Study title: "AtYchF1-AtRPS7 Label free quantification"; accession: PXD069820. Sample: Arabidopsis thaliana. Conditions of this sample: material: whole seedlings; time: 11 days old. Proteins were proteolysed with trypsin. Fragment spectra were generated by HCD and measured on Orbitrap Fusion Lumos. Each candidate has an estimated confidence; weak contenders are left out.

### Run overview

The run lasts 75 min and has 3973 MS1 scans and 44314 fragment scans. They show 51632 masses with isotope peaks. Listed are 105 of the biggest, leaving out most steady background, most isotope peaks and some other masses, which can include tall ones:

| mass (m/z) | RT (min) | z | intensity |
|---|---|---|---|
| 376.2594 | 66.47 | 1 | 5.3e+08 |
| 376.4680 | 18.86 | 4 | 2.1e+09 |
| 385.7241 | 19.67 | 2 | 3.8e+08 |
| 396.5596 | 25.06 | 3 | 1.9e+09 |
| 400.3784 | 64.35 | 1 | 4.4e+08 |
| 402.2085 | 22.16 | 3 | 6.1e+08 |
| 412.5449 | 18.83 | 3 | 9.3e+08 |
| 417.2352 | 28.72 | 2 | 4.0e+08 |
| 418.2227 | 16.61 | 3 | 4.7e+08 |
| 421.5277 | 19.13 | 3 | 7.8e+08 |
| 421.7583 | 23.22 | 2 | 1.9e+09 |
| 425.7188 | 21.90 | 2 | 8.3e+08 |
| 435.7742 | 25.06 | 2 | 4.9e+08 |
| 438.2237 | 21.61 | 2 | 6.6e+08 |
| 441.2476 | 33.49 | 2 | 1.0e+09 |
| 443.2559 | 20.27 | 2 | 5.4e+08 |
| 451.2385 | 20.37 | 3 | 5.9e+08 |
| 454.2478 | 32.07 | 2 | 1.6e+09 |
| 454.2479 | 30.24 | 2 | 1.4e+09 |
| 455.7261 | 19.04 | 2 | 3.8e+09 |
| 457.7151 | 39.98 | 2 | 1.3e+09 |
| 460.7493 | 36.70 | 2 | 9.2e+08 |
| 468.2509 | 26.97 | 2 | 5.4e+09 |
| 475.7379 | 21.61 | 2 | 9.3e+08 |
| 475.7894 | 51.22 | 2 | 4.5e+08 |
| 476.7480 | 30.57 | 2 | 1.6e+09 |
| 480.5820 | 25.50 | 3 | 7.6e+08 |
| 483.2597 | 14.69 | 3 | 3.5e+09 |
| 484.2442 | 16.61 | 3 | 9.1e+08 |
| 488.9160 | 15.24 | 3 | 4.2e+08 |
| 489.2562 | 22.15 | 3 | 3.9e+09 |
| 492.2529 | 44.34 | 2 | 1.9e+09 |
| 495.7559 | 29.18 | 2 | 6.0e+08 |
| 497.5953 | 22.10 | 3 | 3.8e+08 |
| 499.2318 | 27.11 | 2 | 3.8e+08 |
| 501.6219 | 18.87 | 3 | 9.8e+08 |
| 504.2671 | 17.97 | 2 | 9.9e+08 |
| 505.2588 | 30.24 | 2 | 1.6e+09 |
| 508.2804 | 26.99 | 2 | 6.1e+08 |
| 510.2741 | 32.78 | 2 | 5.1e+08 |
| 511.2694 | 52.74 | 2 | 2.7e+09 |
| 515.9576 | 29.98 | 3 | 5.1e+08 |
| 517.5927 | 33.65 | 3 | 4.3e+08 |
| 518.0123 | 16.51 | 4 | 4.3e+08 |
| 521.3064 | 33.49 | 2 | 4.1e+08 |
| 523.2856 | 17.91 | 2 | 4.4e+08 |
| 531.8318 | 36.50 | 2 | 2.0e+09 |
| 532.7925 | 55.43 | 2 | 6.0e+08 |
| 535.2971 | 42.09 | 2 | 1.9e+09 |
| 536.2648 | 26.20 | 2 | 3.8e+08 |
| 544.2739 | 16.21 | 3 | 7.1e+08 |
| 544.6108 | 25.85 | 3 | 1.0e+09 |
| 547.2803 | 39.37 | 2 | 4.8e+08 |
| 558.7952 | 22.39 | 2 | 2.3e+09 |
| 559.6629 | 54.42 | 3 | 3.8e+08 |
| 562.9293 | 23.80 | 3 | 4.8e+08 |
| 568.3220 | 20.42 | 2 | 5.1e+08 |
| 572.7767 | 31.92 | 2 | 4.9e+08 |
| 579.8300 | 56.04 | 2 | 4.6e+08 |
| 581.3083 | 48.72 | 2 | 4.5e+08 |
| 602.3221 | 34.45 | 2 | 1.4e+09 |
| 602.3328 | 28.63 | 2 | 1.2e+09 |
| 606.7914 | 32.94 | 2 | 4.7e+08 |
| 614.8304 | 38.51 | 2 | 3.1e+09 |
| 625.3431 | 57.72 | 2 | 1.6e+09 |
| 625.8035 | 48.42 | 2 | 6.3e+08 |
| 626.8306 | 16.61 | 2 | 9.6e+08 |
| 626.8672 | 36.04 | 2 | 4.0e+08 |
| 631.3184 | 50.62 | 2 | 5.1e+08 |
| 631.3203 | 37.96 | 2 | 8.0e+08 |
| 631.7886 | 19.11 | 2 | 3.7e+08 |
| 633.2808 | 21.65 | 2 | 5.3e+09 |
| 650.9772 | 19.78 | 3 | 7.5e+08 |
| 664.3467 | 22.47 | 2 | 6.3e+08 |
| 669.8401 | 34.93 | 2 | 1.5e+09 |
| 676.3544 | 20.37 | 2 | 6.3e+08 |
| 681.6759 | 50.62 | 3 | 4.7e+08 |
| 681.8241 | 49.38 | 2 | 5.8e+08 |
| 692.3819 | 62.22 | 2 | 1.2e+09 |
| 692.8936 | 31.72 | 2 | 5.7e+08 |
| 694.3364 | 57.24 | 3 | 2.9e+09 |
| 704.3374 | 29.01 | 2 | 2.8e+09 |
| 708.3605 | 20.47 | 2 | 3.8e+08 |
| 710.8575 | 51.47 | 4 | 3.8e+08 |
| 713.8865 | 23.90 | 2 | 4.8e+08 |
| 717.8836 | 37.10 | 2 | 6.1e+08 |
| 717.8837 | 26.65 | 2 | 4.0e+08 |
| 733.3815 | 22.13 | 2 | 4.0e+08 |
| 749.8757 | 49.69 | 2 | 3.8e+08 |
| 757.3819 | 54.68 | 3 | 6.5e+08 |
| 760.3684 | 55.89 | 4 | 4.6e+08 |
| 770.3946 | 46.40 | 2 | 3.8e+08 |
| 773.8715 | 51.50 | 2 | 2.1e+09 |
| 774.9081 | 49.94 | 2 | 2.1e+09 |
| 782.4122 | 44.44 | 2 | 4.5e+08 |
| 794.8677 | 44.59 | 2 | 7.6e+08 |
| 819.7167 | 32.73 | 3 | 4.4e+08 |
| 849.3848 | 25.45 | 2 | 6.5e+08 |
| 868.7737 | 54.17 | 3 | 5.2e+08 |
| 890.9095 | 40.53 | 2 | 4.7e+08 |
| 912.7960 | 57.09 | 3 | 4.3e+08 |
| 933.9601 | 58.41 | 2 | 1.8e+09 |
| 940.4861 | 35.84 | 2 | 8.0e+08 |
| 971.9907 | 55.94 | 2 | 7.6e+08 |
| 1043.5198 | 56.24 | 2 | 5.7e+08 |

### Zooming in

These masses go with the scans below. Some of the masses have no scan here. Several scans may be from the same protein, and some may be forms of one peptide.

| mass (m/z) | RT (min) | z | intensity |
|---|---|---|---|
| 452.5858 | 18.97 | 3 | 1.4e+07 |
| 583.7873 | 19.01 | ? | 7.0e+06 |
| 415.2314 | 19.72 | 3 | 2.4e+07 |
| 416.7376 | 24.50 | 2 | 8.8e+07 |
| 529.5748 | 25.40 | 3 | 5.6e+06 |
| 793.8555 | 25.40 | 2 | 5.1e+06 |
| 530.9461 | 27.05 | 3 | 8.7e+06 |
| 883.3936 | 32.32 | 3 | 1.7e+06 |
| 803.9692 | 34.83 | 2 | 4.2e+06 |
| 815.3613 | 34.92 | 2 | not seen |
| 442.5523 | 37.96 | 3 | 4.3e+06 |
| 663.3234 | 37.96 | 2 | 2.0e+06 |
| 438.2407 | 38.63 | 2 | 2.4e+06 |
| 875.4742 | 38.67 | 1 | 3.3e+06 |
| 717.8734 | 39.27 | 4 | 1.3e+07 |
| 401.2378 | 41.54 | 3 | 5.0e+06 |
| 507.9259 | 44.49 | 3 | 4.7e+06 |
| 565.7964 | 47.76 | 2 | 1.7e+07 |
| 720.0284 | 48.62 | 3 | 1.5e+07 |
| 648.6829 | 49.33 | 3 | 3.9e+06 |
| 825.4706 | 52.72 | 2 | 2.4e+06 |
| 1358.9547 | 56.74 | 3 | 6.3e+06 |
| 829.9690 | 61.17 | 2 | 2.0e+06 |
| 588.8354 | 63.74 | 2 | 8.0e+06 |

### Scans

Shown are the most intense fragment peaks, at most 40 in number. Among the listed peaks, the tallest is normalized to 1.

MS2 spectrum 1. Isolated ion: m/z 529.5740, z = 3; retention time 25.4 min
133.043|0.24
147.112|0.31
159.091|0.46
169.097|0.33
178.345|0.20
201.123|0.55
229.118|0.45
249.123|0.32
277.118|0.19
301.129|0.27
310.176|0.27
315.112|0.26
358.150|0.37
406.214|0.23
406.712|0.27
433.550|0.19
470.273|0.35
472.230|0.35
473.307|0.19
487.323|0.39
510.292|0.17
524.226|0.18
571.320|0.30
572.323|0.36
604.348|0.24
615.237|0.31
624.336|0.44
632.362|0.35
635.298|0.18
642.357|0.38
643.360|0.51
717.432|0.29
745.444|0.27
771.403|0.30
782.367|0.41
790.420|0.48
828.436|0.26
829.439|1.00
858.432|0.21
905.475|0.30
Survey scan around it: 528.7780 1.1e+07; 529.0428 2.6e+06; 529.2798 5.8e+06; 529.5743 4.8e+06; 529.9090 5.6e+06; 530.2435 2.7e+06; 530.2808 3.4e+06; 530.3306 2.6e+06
Suggested sequence: HYGPC[+57.0215]NSFNSLYK
Chance of being right: 99%
Protein: hypothetical protein (AT9943_LOCUS3214, A0A7G2E0W2)
Fragment matches:
y5: 624.34
b3: 358.15
b5: 615.24
y1: 147.11
y6: 771.40
b2: 301.13
y2: 310.18
internal GPC[+57.0215]: 315.11
imm C(cam): 133.04
y7: 858.43
y4: 510.29
Probably co-isolated: VEWATPRPT [z=2] - b2 229.12, y4 470.27, y5 571.32, y6 642.36, y7 828.44

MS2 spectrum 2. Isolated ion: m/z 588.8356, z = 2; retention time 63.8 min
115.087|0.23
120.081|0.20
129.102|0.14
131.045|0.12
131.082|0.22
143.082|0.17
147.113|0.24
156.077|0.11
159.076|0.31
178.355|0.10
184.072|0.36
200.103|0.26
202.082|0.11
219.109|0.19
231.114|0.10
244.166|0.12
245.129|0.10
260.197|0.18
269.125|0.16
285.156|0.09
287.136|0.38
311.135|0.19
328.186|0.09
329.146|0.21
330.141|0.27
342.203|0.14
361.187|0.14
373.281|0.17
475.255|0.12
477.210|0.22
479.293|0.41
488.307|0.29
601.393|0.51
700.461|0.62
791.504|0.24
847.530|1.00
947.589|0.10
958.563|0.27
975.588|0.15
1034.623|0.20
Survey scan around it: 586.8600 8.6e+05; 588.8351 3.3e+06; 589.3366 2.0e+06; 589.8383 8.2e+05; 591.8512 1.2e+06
Suggested sequence: [+43.0058]-SAQFVLDLLK
Chance of being right: 90%
Protein: Large ribosomal subunit protein uL22z (RPL17A, Q93VI3) (or a close relative)
Fragment matches:
y7: 847.53
y6: 700.46
y5: 601.39
y8-H2O 2+: 479.29
b2-H2O: 184.07
y4: 488.31
y8-NH3: 958.56
b3: 330.14
internal AQ: 200.10
y1: 147.11
b4: 477.21
imm F: 120.08
y2: 260.20
y3: 373.28
y8: 975.59
y1-H2O: 129.10
internal LDL: 342.20
internal FVLD: 475.26
b1: 131.05
b2: 202.08
internal VLD: 328.19

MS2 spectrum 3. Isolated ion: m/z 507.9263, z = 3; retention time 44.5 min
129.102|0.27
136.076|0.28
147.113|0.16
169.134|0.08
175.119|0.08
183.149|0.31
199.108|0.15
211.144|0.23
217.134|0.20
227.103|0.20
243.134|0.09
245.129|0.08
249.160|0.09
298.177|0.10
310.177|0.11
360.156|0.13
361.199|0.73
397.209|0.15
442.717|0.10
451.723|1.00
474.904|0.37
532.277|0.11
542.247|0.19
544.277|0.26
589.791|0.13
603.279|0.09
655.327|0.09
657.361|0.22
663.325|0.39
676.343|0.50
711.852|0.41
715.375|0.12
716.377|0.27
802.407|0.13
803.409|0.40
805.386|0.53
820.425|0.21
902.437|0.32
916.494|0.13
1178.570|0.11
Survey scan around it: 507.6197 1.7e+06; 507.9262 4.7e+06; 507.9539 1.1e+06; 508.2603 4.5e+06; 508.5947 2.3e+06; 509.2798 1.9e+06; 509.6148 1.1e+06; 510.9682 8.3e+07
Suggested sequence: VPFDDKYLFSYK
Chance of being right: 99%
Protein: hypothetical protein (AT9943_LOCUS3214, A0A7G2E0W2)
Fragment matches:
y11 2+: 711.85
y10 2+: 663.33
y11 3+: 474.90
imm Y: 136.08
y1-H2O: 129.10
y4: 544.28
y5: 657.36
y6: 820.43
y1: 147.11
y3: 397.21
y3 2+: 199.11
y6-H2O: 802.41
y9 2+: 589.79
internal PFD: 360.16
y2: 310.18
y9: 1178.57
y8 2+: 532.28
internal PFDDK: 603.28
a2: 169.13

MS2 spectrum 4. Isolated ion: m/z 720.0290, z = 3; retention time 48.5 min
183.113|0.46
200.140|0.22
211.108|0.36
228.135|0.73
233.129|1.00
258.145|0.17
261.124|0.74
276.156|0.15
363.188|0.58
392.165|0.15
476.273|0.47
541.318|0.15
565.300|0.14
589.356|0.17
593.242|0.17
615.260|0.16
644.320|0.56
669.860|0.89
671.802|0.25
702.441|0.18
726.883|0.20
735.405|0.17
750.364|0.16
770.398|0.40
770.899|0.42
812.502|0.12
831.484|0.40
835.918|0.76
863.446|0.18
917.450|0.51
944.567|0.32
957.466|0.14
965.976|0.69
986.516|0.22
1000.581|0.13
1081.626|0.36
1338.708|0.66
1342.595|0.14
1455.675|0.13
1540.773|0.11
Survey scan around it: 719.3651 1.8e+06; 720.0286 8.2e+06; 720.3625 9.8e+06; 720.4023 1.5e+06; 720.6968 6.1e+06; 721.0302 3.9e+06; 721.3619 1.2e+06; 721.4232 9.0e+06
Suggested sequence: INPYMSNPC[+57.0215]HIELILSEK
Chance of being right: 99%
Protein: Large ribosomal subunit protein uL22z (RPL17A, Q93VI3) (or a close relative)
Fragment matches:
internal PY-CO: 233.13
y11 2+: 669.86
y14 2+: 835.92
internal PY: 261.12
b2: 228.14
y16 2+: 965.98
y11: 1338.71
y3: 363.19
y16 3+: 644.32
y15 2+: 917.45
y4: 476.27
y13 2+ isotope: 770.90
y13 2+: 770.40
y7: 831.48
b2-NH3: 211.11
y9: 1081.63
y8: 944.57
a2: 200.14
y12 2+: 726.88
y6: 702.44
y5: 589.36
y2-H2O: 258.15
internal PYMSN: 593.24
internal PC[+57.0215]HIEL: 750.36
internal PYM: 392.17
y2: 276.16
y9 2+: 541.32
y16-NH3 2+: 957.47

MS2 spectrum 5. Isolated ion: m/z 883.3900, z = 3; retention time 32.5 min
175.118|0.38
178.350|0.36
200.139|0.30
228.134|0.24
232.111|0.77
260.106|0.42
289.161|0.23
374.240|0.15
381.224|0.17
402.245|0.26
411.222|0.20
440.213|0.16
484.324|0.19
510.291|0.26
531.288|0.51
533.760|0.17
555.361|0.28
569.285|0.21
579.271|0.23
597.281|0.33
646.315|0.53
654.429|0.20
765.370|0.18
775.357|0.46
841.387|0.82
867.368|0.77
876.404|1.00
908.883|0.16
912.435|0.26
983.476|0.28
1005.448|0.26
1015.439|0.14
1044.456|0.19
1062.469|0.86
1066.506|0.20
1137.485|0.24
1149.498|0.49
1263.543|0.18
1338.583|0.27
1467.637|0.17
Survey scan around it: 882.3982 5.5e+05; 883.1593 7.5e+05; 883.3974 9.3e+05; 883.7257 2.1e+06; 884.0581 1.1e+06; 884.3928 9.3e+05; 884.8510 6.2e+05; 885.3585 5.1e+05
Suggested sequence: C[+57.0215]VLSHPAFATADDNSGETEDELNR
Chance of being right: 99%
Protein: Tetrapyrrole-binding protein, chloroplastic (GUN4, Q9LX31)
Fragment matches:
y7: 876.40
y9: 1062.47
a2: 232.11
y5: 646.32
y4: 531.29
y10: 1149.50
y6: 775.36
b2: 260.11
y1: 175.12
b5: 597.28
internal LN-CO: 200.14
b9: 983.48
b8: 912.44
y3: 402.25
y8: 1005.45
internal LN: 228.13
y2: 289.16
b5-H2O: 579.27
a5: 569.29
b10-H2O: 1066.51
y9-H2O: 1044.46
b7: 765.37
y11: 1263.54
b10-H2O 2+: 533.76

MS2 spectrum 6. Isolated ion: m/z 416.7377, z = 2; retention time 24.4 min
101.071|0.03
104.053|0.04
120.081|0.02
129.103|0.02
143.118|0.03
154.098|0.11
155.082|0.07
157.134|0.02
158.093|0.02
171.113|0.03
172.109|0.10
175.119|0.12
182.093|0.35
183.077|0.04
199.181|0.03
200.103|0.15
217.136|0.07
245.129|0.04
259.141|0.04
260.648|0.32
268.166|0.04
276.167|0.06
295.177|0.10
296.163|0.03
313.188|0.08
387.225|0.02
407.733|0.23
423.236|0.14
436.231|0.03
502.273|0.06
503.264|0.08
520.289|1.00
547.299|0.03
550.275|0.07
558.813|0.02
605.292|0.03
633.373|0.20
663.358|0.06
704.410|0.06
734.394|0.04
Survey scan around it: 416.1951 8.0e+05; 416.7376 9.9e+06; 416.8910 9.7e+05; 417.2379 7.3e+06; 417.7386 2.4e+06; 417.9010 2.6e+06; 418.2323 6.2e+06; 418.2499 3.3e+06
Suggested sequence: QAIPFTR
Chance of being right: 99%
Protein: Large ribosomal subunit protein uL22z (RPL17A, Q93VI3) (or a close relative)
Fragment matches:
y4: 520.29
b2-H2O: 182.09
y4 2+: 260.65
prec-H2O 2+: 407.73
y5: 633.37
b2: 200.10
y3: 423.24
y1: 175.12
a2: 172.11
b3-H2O: 295.18
b3: 313.19
y4-NH3: 503.26
internal PF-CO: 217.14
y6: 704.41
y4-H2O: 502.27
y2: 276.17
b2-NH3: 183.08
internal PF: 245.13
y2-NH3: 259.14
a1: 101.07
b3-NH3: 296.16
y1-NH3: 158.09
imm F: 120.08

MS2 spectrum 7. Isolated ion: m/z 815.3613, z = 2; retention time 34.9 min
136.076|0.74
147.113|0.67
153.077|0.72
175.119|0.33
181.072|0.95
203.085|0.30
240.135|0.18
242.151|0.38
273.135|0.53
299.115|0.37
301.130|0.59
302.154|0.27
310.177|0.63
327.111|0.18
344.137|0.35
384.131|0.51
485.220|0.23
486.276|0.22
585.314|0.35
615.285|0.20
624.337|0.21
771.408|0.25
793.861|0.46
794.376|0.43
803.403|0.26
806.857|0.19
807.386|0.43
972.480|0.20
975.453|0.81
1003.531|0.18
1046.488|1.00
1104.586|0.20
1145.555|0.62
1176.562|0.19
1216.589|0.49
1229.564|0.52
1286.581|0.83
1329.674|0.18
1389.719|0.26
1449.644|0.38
Against scan 1, the neutral mass is about 43.01 Da heavier. The peaks in common include that scan's y1, y2, y5 and y6. Moved by the same mass: that scan's b2 to 344.14.
Suggested sequence: [+43.0058]-HYGPC[+57.0215]NSFNSLYK
Chance of being right: 90%
Protein: hypothetical protein (AT9943_LOCUS3214, A0A7G2E0W2)
Fragment matches:
b1: 181.07
y11: 1286.58
imm Y: 136.08
a1: 153.08
y1: 147.11
y2: 310.18
y10: 1229.56
y12: 1449.64
b2: 344.14
y6: 771.41
y5: 624.34
y8: 972.48
y10 2+: 615.29

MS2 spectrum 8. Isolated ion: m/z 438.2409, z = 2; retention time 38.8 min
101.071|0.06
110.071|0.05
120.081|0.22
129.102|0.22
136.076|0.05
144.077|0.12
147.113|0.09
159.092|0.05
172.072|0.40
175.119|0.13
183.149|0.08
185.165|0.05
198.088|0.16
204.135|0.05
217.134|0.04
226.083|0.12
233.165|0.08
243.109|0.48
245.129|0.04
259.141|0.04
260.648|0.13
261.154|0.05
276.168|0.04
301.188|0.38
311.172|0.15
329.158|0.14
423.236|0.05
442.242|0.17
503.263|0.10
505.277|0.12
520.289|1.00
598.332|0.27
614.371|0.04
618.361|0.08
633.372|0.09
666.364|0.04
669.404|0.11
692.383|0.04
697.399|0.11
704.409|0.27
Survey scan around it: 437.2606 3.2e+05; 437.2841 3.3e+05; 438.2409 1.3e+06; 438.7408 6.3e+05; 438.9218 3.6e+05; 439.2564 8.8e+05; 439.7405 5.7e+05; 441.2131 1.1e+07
Compared with scan 6, this peptide measures about 43.01 Da heavier. The peaks in common include scan 6's y1, y2, y3, y4, y4 2+, y5 and y6. Shifted by that mass: that scan's b2 to 243.11.
Suggested sequence: [+43.0058]-QAIPFTR
Chance of being right: 90%
Protein: Large ribosomal subunit protein uL22z (RPL17A, Q93VI3) (or a close relative)
Fragment matches:
y4: 520.29
b2: 243.11
b1: 172.07
y6: 704.41
imm F: 120.08
y1: 175.12
y4 2+: 260.65
b2-NH3: 226.08
a1: 144.08
y4-NH3: 503.26
y5: 633.37
imm Q: 101.07
y3: 423.24
y2: 276.17
internal PF: 245.13
internal PF-CO: 217.13
y2-NH3: 259.14

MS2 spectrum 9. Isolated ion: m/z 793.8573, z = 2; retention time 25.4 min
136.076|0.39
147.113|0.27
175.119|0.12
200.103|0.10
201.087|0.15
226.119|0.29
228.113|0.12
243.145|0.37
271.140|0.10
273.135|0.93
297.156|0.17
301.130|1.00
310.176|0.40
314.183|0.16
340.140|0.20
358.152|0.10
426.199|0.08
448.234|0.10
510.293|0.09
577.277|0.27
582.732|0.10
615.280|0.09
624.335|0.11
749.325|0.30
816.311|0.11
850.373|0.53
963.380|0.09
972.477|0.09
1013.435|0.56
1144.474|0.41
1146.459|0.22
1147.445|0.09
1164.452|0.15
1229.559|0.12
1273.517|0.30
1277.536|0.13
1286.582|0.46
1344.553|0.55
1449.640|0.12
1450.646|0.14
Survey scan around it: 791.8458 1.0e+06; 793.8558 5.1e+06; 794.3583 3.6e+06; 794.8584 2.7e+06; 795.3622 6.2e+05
The same neutral mass as scan 1, at another charge and at about the same time. The peaks in common include that scan's b2, b3, y1, y2, y4 and y5.
Suggested sequence: HYGPC[+57.0215]NSFNSLYK
Chance of being right: 99%
Protein: hypothetical protein (AT9943_LOCUS3214, A0A7G2E0W2)
Fragment matches:
b2: 301.13
a2: 273.14
y11: 1286.58
y2: 310.18
imm Y: 136.08
y1: 147.11
b3-H2O: 340.14
b10: 1164.45
y12 isotope: 1450.65
b11: 1277.54
y10: 1229.56
y12: 1449.64
b7: 816.31
y5: 624.34
b10 2+: 582.73
b3: 358.15
y10 2+: 615.28
b8: 963.38
y4: 510.29
y8: 972.48

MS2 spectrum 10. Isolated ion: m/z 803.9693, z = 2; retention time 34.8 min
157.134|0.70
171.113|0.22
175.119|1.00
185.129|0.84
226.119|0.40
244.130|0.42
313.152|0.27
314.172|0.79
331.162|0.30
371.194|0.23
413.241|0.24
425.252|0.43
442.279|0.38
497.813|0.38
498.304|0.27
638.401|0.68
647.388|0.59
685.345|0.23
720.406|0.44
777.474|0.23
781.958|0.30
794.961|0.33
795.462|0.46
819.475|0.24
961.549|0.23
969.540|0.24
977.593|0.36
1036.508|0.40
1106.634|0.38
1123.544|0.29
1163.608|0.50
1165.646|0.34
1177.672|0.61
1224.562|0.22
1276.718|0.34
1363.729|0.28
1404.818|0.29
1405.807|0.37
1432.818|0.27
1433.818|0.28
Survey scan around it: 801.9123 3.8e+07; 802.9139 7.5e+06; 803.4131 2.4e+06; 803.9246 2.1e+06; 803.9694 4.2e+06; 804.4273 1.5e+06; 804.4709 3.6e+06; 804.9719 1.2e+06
Suggested sequence: AIEVAETVRPVPGLR
Chance of being right: 99%
Protein: Large ribosomal subunit protein bL19cy (At5g47190, Q8RXX5)
Fragment matches:
y1: 175.12
b2: 185.13
b3: 314.17
a2: 157.13
y6: 638.40
y11-NH3: 1177.67
y12 2+: 647.39
prec-NH3 2+: 795.46
y4-NH3: 425.25
y4: 442.28
y9 2+: 497.81
y10-NH3: 1106.63
y9-NH3: 977.59
prec-H2O 2+: 794.96
a14: 1404.82
b14 isotope: 1433.82
b14: 1432.82
b9: 969.54
b4: 413.24
y7-NH3: 777.47
internal VA: 171.11

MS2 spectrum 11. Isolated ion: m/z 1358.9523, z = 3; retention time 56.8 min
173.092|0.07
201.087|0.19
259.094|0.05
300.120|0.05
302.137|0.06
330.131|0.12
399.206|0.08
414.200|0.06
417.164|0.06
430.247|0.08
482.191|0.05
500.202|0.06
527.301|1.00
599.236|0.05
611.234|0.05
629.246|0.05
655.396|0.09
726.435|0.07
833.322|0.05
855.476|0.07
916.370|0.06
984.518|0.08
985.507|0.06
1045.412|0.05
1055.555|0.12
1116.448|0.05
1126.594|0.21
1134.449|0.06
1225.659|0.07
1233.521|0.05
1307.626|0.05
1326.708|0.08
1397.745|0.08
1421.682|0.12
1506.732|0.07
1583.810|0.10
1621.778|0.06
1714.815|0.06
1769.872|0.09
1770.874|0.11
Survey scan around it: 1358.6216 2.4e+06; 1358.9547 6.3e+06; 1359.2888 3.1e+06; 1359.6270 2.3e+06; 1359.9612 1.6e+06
Suggested sequence: AEESTEGETEAVVEN[+0.9840]AVETEAEGEGEATVAAEEAKPPWK
Chance of being right: 80%
Protein: Large ribosomal subunit protein bL19cy (At5g47190, Q8RXX5), if the peptide is right
Fragment matches:
y4: 527.30
y10: 1126.59
b2: 201.09
b3: 330.13
y27 2+: 1421.68
y9: 1055.56
y17 isotope: 1770.87
y15: 1583.81
y17: 1769.87
y5: 655.40
y13: 1397.75
y8: 984.52
y3: 430.25
y12: 1326.71
y11: 1225.66
a2: 173.09
y7: 855.48
y29 2+: 1506.73
y6: 726.44
b5-H2O: 500.20
y31 2+: 1621.78
b4: 417.16
b11: 1134.45
y33 2+: 1714.82
b9-H2O: 916.37
a3: 302.14
b6-H2O: 629.25
b10-H2O: 1045.41
b11-H2O: 1116.45
y25 2+: 1307.63
b8: 833.32
b12: 1233.52
internal EE: 259.09

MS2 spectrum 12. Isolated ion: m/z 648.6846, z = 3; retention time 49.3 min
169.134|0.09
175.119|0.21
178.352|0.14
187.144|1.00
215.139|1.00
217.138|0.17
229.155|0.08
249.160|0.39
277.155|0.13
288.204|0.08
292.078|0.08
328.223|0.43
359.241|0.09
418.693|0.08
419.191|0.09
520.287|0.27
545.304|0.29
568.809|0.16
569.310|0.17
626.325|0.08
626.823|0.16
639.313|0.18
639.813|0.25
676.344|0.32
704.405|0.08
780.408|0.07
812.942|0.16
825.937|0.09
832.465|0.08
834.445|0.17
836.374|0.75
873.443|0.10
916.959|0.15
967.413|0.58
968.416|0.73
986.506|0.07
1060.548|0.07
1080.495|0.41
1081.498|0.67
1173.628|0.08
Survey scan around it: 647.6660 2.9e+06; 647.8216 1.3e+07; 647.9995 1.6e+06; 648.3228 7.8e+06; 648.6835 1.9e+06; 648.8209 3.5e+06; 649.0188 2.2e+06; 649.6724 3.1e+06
Suggested sequence: YLEDVIAHK[+43.0058]QAIPFTR
Chance of being right: 35%
Protein: Large ribosomal subunit protein uL22z (RPL17A, Q93VI3) (or a close relative), if the peptide is right
Fragment matches:
a2: 249.16
y4: 520.29
y1: 175.12
y14 2+: 834.45
b2: 277.16
b14-H2O 2+: 825.94
y6: 704.41
y7: 832.47

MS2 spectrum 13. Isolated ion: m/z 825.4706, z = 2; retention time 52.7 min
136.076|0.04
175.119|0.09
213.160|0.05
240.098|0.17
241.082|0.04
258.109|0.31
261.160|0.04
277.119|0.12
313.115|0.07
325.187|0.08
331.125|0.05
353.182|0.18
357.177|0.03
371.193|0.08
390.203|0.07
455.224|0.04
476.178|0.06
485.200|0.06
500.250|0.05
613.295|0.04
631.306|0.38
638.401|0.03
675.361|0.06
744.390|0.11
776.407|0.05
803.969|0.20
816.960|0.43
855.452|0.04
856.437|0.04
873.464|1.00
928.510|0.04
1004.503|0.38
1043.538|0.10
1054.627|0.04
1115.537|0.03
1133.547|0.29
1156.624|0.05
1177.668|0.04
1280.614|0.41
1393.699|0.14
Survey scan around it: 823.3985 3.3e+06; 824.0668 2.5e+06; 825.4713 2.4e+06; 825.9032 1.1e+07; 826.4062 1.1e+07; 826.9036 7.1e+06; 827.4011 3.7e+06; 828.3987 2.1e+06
Suggested sequence: [+43.0058]-AIEVAETVRPVPGLR
Chance of being right: 35%
Protein: Large ribosomal subunit protein bL19cy (At5g47190, Q8RXX5), if the peptide is right
Fragment matches:
prec-NH3 2+: 816.96
y1: 175.12
b8: 856.44
y11-NH3: 1177.67
b3: 357.18
y6: 638.40

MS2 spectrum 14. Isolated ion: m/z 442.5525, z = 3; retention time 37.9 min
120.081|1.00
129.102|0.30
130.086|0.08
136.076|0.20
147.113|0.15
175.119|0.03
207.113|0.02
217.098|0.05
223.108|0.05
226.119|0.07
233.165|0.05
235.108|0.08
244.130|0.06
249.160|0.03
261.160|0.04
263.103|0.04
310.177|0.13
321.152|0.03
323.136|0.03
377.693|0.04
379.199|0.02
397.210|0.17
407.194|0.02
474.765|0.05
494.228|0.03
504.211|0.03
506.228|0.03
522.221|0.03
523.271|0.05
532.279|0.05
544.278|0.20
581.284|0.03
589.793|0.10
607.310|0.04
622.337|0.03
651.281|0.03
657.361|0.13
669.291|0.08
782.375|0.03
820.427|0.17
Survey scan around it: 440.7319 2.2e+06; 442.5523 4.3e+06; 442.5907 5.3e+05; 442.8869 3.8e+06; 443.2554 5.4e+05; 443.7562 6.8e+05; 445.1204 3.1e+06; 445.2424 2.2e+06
Relative to scan 3, the neutral mass is about 196.12 Da lighter. Shared peaks include scan 3's y1, y2, y3, y4, y5, y6, y8 2+ and y9 2+.
Suggested sequence: FDDKYLFSYK
Chance of being right: 99%
Protein: hypothetical protein (AT9943_LOCUS3214, A0A7G2E0W2)
Fragment matches:
imm F: 120.08
y1-H2O: 129.10
imm Y: 136.08
y4: 544.28
y3: 397.21
y6: 820.43
y1: 147.11
y5: 657.36
y2: 310.18
y9 2+: 589.79
a2: 235.11
b5: 669.29
y1-NH3: 130.09
internal DK: 244.13
y8 2+: 532.28
y7 2+: 474.77
y8-H2O 2+: 523.27
internal LF-CO: 233.17
b2: 263.10
internal LF: 261.16
internal DDKY: 522.22
b6: 782.38
b4: 506.23
b5-H2O: 651.28
y9-NH3 2+: 581.28
internal DKY: 407.19
y3-H2O: 379.20

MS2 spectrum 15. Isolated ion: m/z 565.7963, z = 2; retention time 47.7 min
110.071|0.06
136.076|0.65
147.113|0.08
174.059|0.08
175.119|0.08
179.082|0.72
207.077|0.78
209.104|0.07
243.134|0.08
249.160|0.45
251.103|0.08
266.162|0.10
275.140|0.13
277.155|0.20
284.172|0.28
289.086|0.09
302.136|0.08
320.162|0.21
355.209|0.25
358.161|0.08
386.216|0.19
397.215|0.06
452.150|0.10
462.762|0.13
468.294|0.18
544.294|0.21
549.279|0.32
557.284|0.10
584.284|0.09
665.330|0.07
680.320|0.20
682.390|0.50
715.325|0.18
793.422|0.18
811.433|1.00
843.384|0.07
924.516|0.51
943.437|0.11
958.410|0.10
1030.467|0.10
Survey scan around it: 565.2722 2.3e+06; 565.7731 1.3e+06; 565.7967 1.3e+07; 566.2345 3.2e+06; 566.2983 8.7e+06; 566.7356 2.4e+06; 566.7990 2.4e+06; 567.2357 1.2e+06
Suggested sequence: [+43.0058]-YLEDVIAHK
Chance of being right: 80%
Protein: Large ribosomal subunit protein uL22z (RPL17A, Q93VI3) (or a close relative), if the peptide is right
Fragment matches:
y7: 811.43
b1: 207.08
a1: 179.08
imm Y: 136.08
y8: 924.52
y6: 682.39
y2: 284.17
y3: 355.21
b2: 320.16
y4: 468.29
y7-H2O: 793.42
y8 2+: 462.76
y2-H2O: 266.16
prec-NH3 2+: 557.28
y1: 147.11
internal LE: 243.13
internal LED: 358.16
internal AH: 209.10
imm H: 110.07
y7-H2O 2+: 397.22

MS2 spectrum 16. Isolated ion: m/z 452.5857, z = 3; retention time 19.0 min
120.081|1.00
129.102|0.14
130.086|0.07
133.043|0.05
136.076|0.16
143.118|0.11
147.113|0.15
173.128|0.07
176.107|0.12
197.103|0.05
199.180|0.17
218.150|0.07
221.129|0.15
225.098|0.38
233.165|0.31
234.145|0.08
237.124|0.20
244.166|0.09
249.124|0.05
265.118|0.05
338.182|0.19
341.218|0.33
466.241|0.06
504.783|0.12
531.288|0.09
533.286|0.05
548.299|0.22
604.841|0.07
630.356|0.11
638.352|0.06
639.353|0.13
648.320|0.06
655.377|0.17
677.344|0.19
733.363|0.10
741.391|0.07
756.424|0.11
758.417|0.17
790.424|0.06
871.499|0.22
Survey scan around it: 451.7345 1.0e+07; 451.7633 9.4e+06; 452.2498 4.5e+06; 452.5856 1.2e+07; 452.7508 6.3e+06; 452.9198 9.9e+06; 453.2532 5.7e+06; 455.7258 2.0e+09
Suggested sequence: FISHIQVNQAAK
Chance of being right: 99%
Protein: Large ribosomal subunit protein uL22z (RPL17A, Q93VI3) (or a close relative)
Fragment matches:
imm F: 120.08
internal SH: 225.10
internal IQV: 341.22
a2: 233.17
y8: 871.50
y10 2+: 548.30
internal ISH: 338.18
y7: 758.42
y1: 147.11
y1-H2O: 129.10
y9 2+: 504.78
y6: 630.36
y5: 531.29
y11 2+: 604.84
y2: 218.15
y1-NH3: 130.09
y7-NH3: 741.39
internal SHIQ: 466.24
internal SH-CO: 197.10

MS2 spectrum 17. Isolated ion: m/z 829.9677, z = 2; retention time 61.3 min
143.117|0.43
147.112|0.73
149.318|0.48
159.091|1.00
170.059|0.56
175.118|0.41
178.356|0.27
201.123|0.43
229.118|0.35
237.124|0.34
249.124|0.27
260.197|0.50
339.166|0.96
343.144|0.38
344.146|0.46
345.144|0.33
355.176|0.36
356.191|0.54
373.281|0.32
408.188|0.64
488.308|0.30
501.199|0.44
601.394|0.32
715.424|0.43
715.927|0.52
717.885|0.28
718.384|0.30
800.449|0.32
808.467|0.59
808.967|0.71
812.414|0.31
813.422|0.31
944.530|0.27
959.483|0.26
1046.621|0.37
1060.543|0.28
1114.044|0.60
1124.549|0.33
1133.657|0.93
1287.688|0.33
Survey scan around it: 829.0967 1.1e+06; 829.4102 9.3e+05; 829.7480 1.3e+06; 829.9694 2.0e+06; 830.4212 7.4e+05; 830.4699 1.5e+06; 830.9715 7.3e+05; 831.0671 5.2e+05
Compared with scan 2, the neutral mass is about 482.26 Da heavier. The peaks in common include scan 2's y1, y2, y3, y4 and y5. Shifted by that mass: scan 2's b3 to 812.41 (b7 here), b4 to 959.48 (b8 here).
Suggested sequence: [+43.0058]-WPAKSAQFVLDLLK
Chance of being right: 90%
Protein: Large ribosomal subunit protein uL22z (RPL17A, Q93VI3) (or a close relative)
Fragment matches:
imm W: 159.09
y10: 1133.66
y1: 147.11
y13 2+ isotope: 715.93
y2: 260.20
y13 2+: 715.42
y9: 1046.62
y3: 373.28
y5: 601.39
b7 isotope: 813.42
b7: 812.41
y4: 488.31
b8: 959.48

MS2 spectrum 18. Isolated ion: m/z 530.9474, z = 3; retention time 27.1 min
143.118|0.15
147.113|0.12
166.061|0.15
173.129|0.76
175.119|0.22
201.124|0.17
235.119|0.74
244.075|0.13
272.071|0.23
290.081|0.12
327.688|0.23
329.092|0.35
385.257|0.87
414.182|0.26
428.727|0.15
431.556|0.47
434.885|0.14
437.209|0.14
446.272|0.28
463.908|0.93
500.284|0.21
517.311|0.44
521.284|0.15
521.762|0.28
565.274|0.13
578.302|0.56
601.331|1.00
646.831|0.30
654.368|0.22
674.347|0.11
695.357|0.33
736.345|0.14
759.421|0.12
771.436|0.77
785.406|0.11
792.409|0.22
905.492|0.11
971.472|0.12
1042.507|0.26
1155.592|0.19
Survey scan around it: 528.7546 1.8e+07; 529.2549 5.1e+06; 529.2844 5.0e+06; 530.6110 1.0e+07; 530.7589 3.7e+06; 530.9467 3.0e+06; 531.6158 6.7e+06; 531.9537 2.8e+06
Suggested sequence: TVPHLADAMHAAVTR with an M+1 precursor
Chance of being right: 90%
Protein: Aspartate aminotransferase, cytoplasmic isozyme 1 (ASP2, P46645)
Fragment matches:
y13 3+: 463.91
a2: 173.13
y11 2+: 578.30
y12 3+: 431.56
y5: 517.31
y13 2+: 695.36
y12 2+: 646.83
y4: 446.27
y10 2+: 521.76
y10: 1042.51
y6 2+: 327.69
y1: 175.12
y6: 654.37
y5-NH3: 500.28
y11: 1155.59
b2: 201.12
y8 2+: 428.73
y9: 971.47
y7: 785.41

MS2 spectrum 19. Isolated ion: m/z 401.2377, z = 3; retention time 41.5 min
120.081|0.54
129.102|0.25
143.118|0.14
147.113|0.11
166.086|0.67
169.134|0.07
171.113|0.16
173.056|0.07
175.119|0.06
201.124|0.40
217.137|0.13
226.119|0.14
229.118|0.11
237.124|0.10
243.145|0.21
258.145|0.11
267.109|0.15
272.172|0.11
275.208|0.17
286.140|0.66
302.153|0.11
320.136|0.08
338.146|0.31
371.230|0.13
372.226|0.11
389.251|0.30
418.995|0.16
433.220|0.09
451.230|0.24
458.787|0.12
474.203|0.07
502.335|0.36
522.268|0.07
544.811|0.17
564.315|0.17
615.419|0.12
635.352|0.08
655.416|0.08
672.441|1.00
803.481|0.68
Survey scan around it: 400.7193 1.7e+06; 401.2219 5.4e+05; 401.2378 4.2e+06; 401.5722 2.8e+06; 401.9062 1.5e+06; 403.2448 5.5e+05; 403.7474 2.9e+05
Suggested sequence: LGDIMGLLNKK
Chance of being right: 99%
Protein: Large ribosomal subunit protein bL19cy (At5g47190, Q8RXX5)
Fragment matches:
y6: 672.44
y7: 803.48
b3: 286.14
internal DI-CO: 201.12
y4: 502.34
y3: 389.25
y1-H2O: 129.10
internal NK: 243.15
y10 2+: 544.81
y2: 275.21
b2: 171.11
a2: 143.12
y5: 615.42
y8 2+: 458.79
y3-NH3: 372.23
internal IMG: 302.15
internal DI: 229.12
a3: 258.15
y1: 147.11
y6-NH3: 655.42
internal GD: 173.06

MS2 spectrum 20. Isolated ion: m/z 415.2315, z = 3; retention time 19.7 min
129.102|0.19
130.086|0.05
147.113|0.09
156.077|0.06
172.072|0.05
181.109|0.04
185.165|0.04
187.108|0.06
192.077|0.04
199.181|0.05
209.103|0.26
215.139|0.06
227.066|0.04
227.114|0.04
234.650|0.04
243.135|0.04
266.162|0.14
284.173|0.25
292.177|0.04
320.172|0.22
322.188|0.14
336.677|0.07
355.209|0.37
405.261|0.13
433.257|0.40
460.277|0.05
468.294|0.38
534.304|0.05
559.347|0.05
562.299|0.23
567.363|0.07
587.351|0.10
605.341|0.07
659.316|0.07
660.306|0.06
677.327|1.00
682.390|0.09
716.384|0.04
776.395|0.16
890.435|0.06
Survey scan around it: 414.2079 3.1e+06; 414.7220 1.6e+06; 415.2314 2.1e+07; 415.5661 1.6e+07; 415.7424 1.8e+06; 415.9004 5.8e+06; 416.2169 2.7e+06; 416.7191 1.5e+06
Suggested sequence: RYLEDVIAHK
Chance of being right: 99%
Protein: Large ribosomal subunit protein uL22z (RPL17A, Q93VI3) (or a close relative)
Fragment matches:
b5: 677.33
b3: 433.26
y4: 468.29
y3: 355.21
internal AH: 209.10
y2: 284.17
b4: 562.30
b2: 320.17
y1-H2O: 129.10
b6: 776.40
internal IAH: 322.19
y2-H2O: 266.16
a3: 405.26
y1: 147.11
y6: 682.39
y5: 567.36
b5-H2O: 659.32
internal LE-CO: 215.14
b5-NH3: 660.31
y1-NH3: 130.09
a4: 534.30
y4 2+: 234.65
internal LE: 243.14
a2: 292.18
internal AH-CO: 181.11

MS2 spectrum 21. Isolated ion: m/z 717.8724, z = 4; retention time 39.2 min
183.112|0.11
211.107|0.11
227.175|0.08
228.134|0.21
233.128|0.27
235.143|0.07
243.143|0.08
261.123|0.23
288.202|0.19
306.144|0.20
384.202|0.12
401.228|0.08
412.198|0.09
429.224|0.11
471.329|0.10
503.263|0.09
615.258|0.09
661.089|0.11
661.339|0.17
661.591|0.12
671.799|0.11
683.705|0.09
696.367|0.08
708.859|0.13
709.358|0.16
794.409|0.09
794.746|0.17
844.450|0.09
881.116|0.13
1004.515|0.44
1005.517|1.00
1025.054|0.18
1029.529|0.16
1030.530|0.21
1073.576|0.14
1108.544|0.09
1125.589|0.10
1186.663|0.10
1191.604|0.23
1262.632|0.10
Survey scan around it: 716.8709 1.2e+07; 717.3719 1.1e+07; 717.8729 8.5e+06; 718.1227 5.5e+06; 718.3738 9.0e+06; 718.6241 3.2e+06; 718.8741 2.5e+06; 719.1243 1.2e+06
Against scan 4, the neutral mass is about 710.40 Da heavier. Recurring here: that scan's b2. Shifted by that mass, divided by the ion's charge: that scan's y3 to 1073.58 (y9 here), y4 to 1186.66 (y10 here), y11 2+ to 1025.05 (y17 2+ here), y13 2+ to 1125.59 (y19 2+ here), y16 3+ to 881.12 (y22 3+ here).
Suggested sequence: INPYMSNPC[+57.0215]HIELILSEKEEPVKK
Chance of being right: 90%
Protein: Large ribosomal subunit protein uL22z (RPL17A, Q93VI3) (or a close relative)
Fragment matches:
b2: 228.13
y17 2+: 1025.05
y20 3+ isotope: 794.75
y22 4+ isotope: 661.34
y9: 1073.58
y22 3+: 881.12
y22 4+ 2nd isotope: 661.59
b2-NH3: 211.11
y22 4+: 661.09
y4: 471.33
y10: 1186.66
y19 2+: 1125.59
y17 3+: 683.71
y20 3+: 794.41

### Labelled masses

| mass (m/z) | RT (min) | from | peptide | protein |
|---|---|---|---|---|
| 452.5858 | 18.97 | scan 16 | FISHIQVNQAAK | RPL17A (or a close relative) |
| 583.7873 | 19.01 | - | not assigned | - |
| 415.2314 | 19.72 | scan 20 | RYLEDVIAHK | RPL17A (or a close relative) |
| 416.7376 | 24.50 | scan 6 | QAIPFTR | RPL17A (or a close relative) |
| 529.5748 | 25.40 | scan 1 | HYGPC[+57.0215]NSFNSLYK | hypothetical protein (A0A7G2E0W2) |
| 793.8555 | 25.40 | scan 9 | HYGPC[+57.0215]NSFNSLYK | hypothetical protein (A0A7G2E0W2) |
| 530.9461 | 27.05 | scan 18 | TVPHLADAMHAAVTR with an M+1 precursor | ASP2 |
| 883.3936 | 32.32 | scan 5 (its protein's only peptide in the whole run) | C[+57.0215]VLSHPAFATADDNSGETEDELNR | GUN4 (rests on one peptide) |
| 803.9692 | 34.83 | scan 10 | AIEVAETVRPVPGLR | At5g47190 |
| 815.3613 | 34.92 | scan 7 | [+43.0058]-HYGPC[+57.0215]NSFNSLYK | hypothetical protein (A0A7G2E0W2) |
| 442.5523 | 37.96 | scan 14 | FDDKYLFSYK | hypothetical protein (A0A7G2E0W2) |
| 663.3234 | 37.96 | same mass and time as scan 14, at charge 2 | FDDKYLFSYK | hypothetical protein (A0A7G2E0W2) |
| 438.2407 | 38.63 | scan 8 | [+43.0058]-QAIPFTR | RPL17A (or a close relative) |
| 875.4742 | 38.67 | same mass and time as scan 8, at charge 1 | [+43.0058]-QAIPFTR | RPL17A (or a close relative) |
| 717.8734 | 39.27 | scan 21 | INPYMSNPC[+57.0215]HIELILSEKEEPVKK | RPL17A (or a close relative) |
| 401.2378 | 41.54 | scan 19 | LGDIMGLLNKK | At5g47190 |
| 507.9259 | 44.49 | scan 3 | VPFDDKYLFSYK | hypothetical protein (A0A7G2E0W2) |
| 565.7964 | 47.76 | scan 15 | [+43.0058]-YLEDVIAHK (uncertain) | RPL17A (or a close relative), if the peptide is right |
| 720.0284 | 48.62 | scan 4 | INPYMSNPC[+57.0215]HIELILSEK | RPL17A (or a close relative) |
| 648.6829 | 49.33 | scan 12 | YLEDVIAHK[+43.0058]QAIPFTR (only a guess) | RPL17A (or a close relative), if the peptide is right |
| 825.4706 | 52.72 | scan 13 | [+43.0058]-AIEVAETVRPVPGLR (only a guess) | At5g47190, if the peptide is right |
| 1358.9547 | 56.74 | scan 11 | AEESTEGETEAVVEN[+0.9840]AVETEAEGEGEATVAAEEAKPPWK (uncertain) | At5g47190, if the peptide is right |
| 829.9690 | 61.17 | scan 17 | [+43.0058]-WPAKSAQFVLDLLK | RPL17A (or a close relative) |
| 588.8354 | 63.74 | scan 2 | [+43.0058]-SAQFVLDLLK | RPL17A (or a close relative) |

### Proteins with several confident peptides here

- Scans 1, 3, 7, 9 and 14: 3 peptides of hypothetical protein (AT9943_LOCUS3214, A0A7G2E0W2). These scans cover residues 396-420 of its 516 residues.
- Scans 2, 4, 6, 8, 16, 17, 20 and 21: 7 peptides of Large ribosomal subunit protein uL22z (RPL17A, Q93VI3). These scans cover residues 46-62, 84-97, 114-125 and 137-160 of its 176 residues. Each could also come from a close relative. Scans 12 and 15 may belong here too.
- Scans 10 and 19: 2 peptides of Large ribosomal subunit protein bL19cy (At5g47190, Q8RXX5). These scans cover residues 115-140 of its 229 residues. Scans 11 and 13 may belong here too.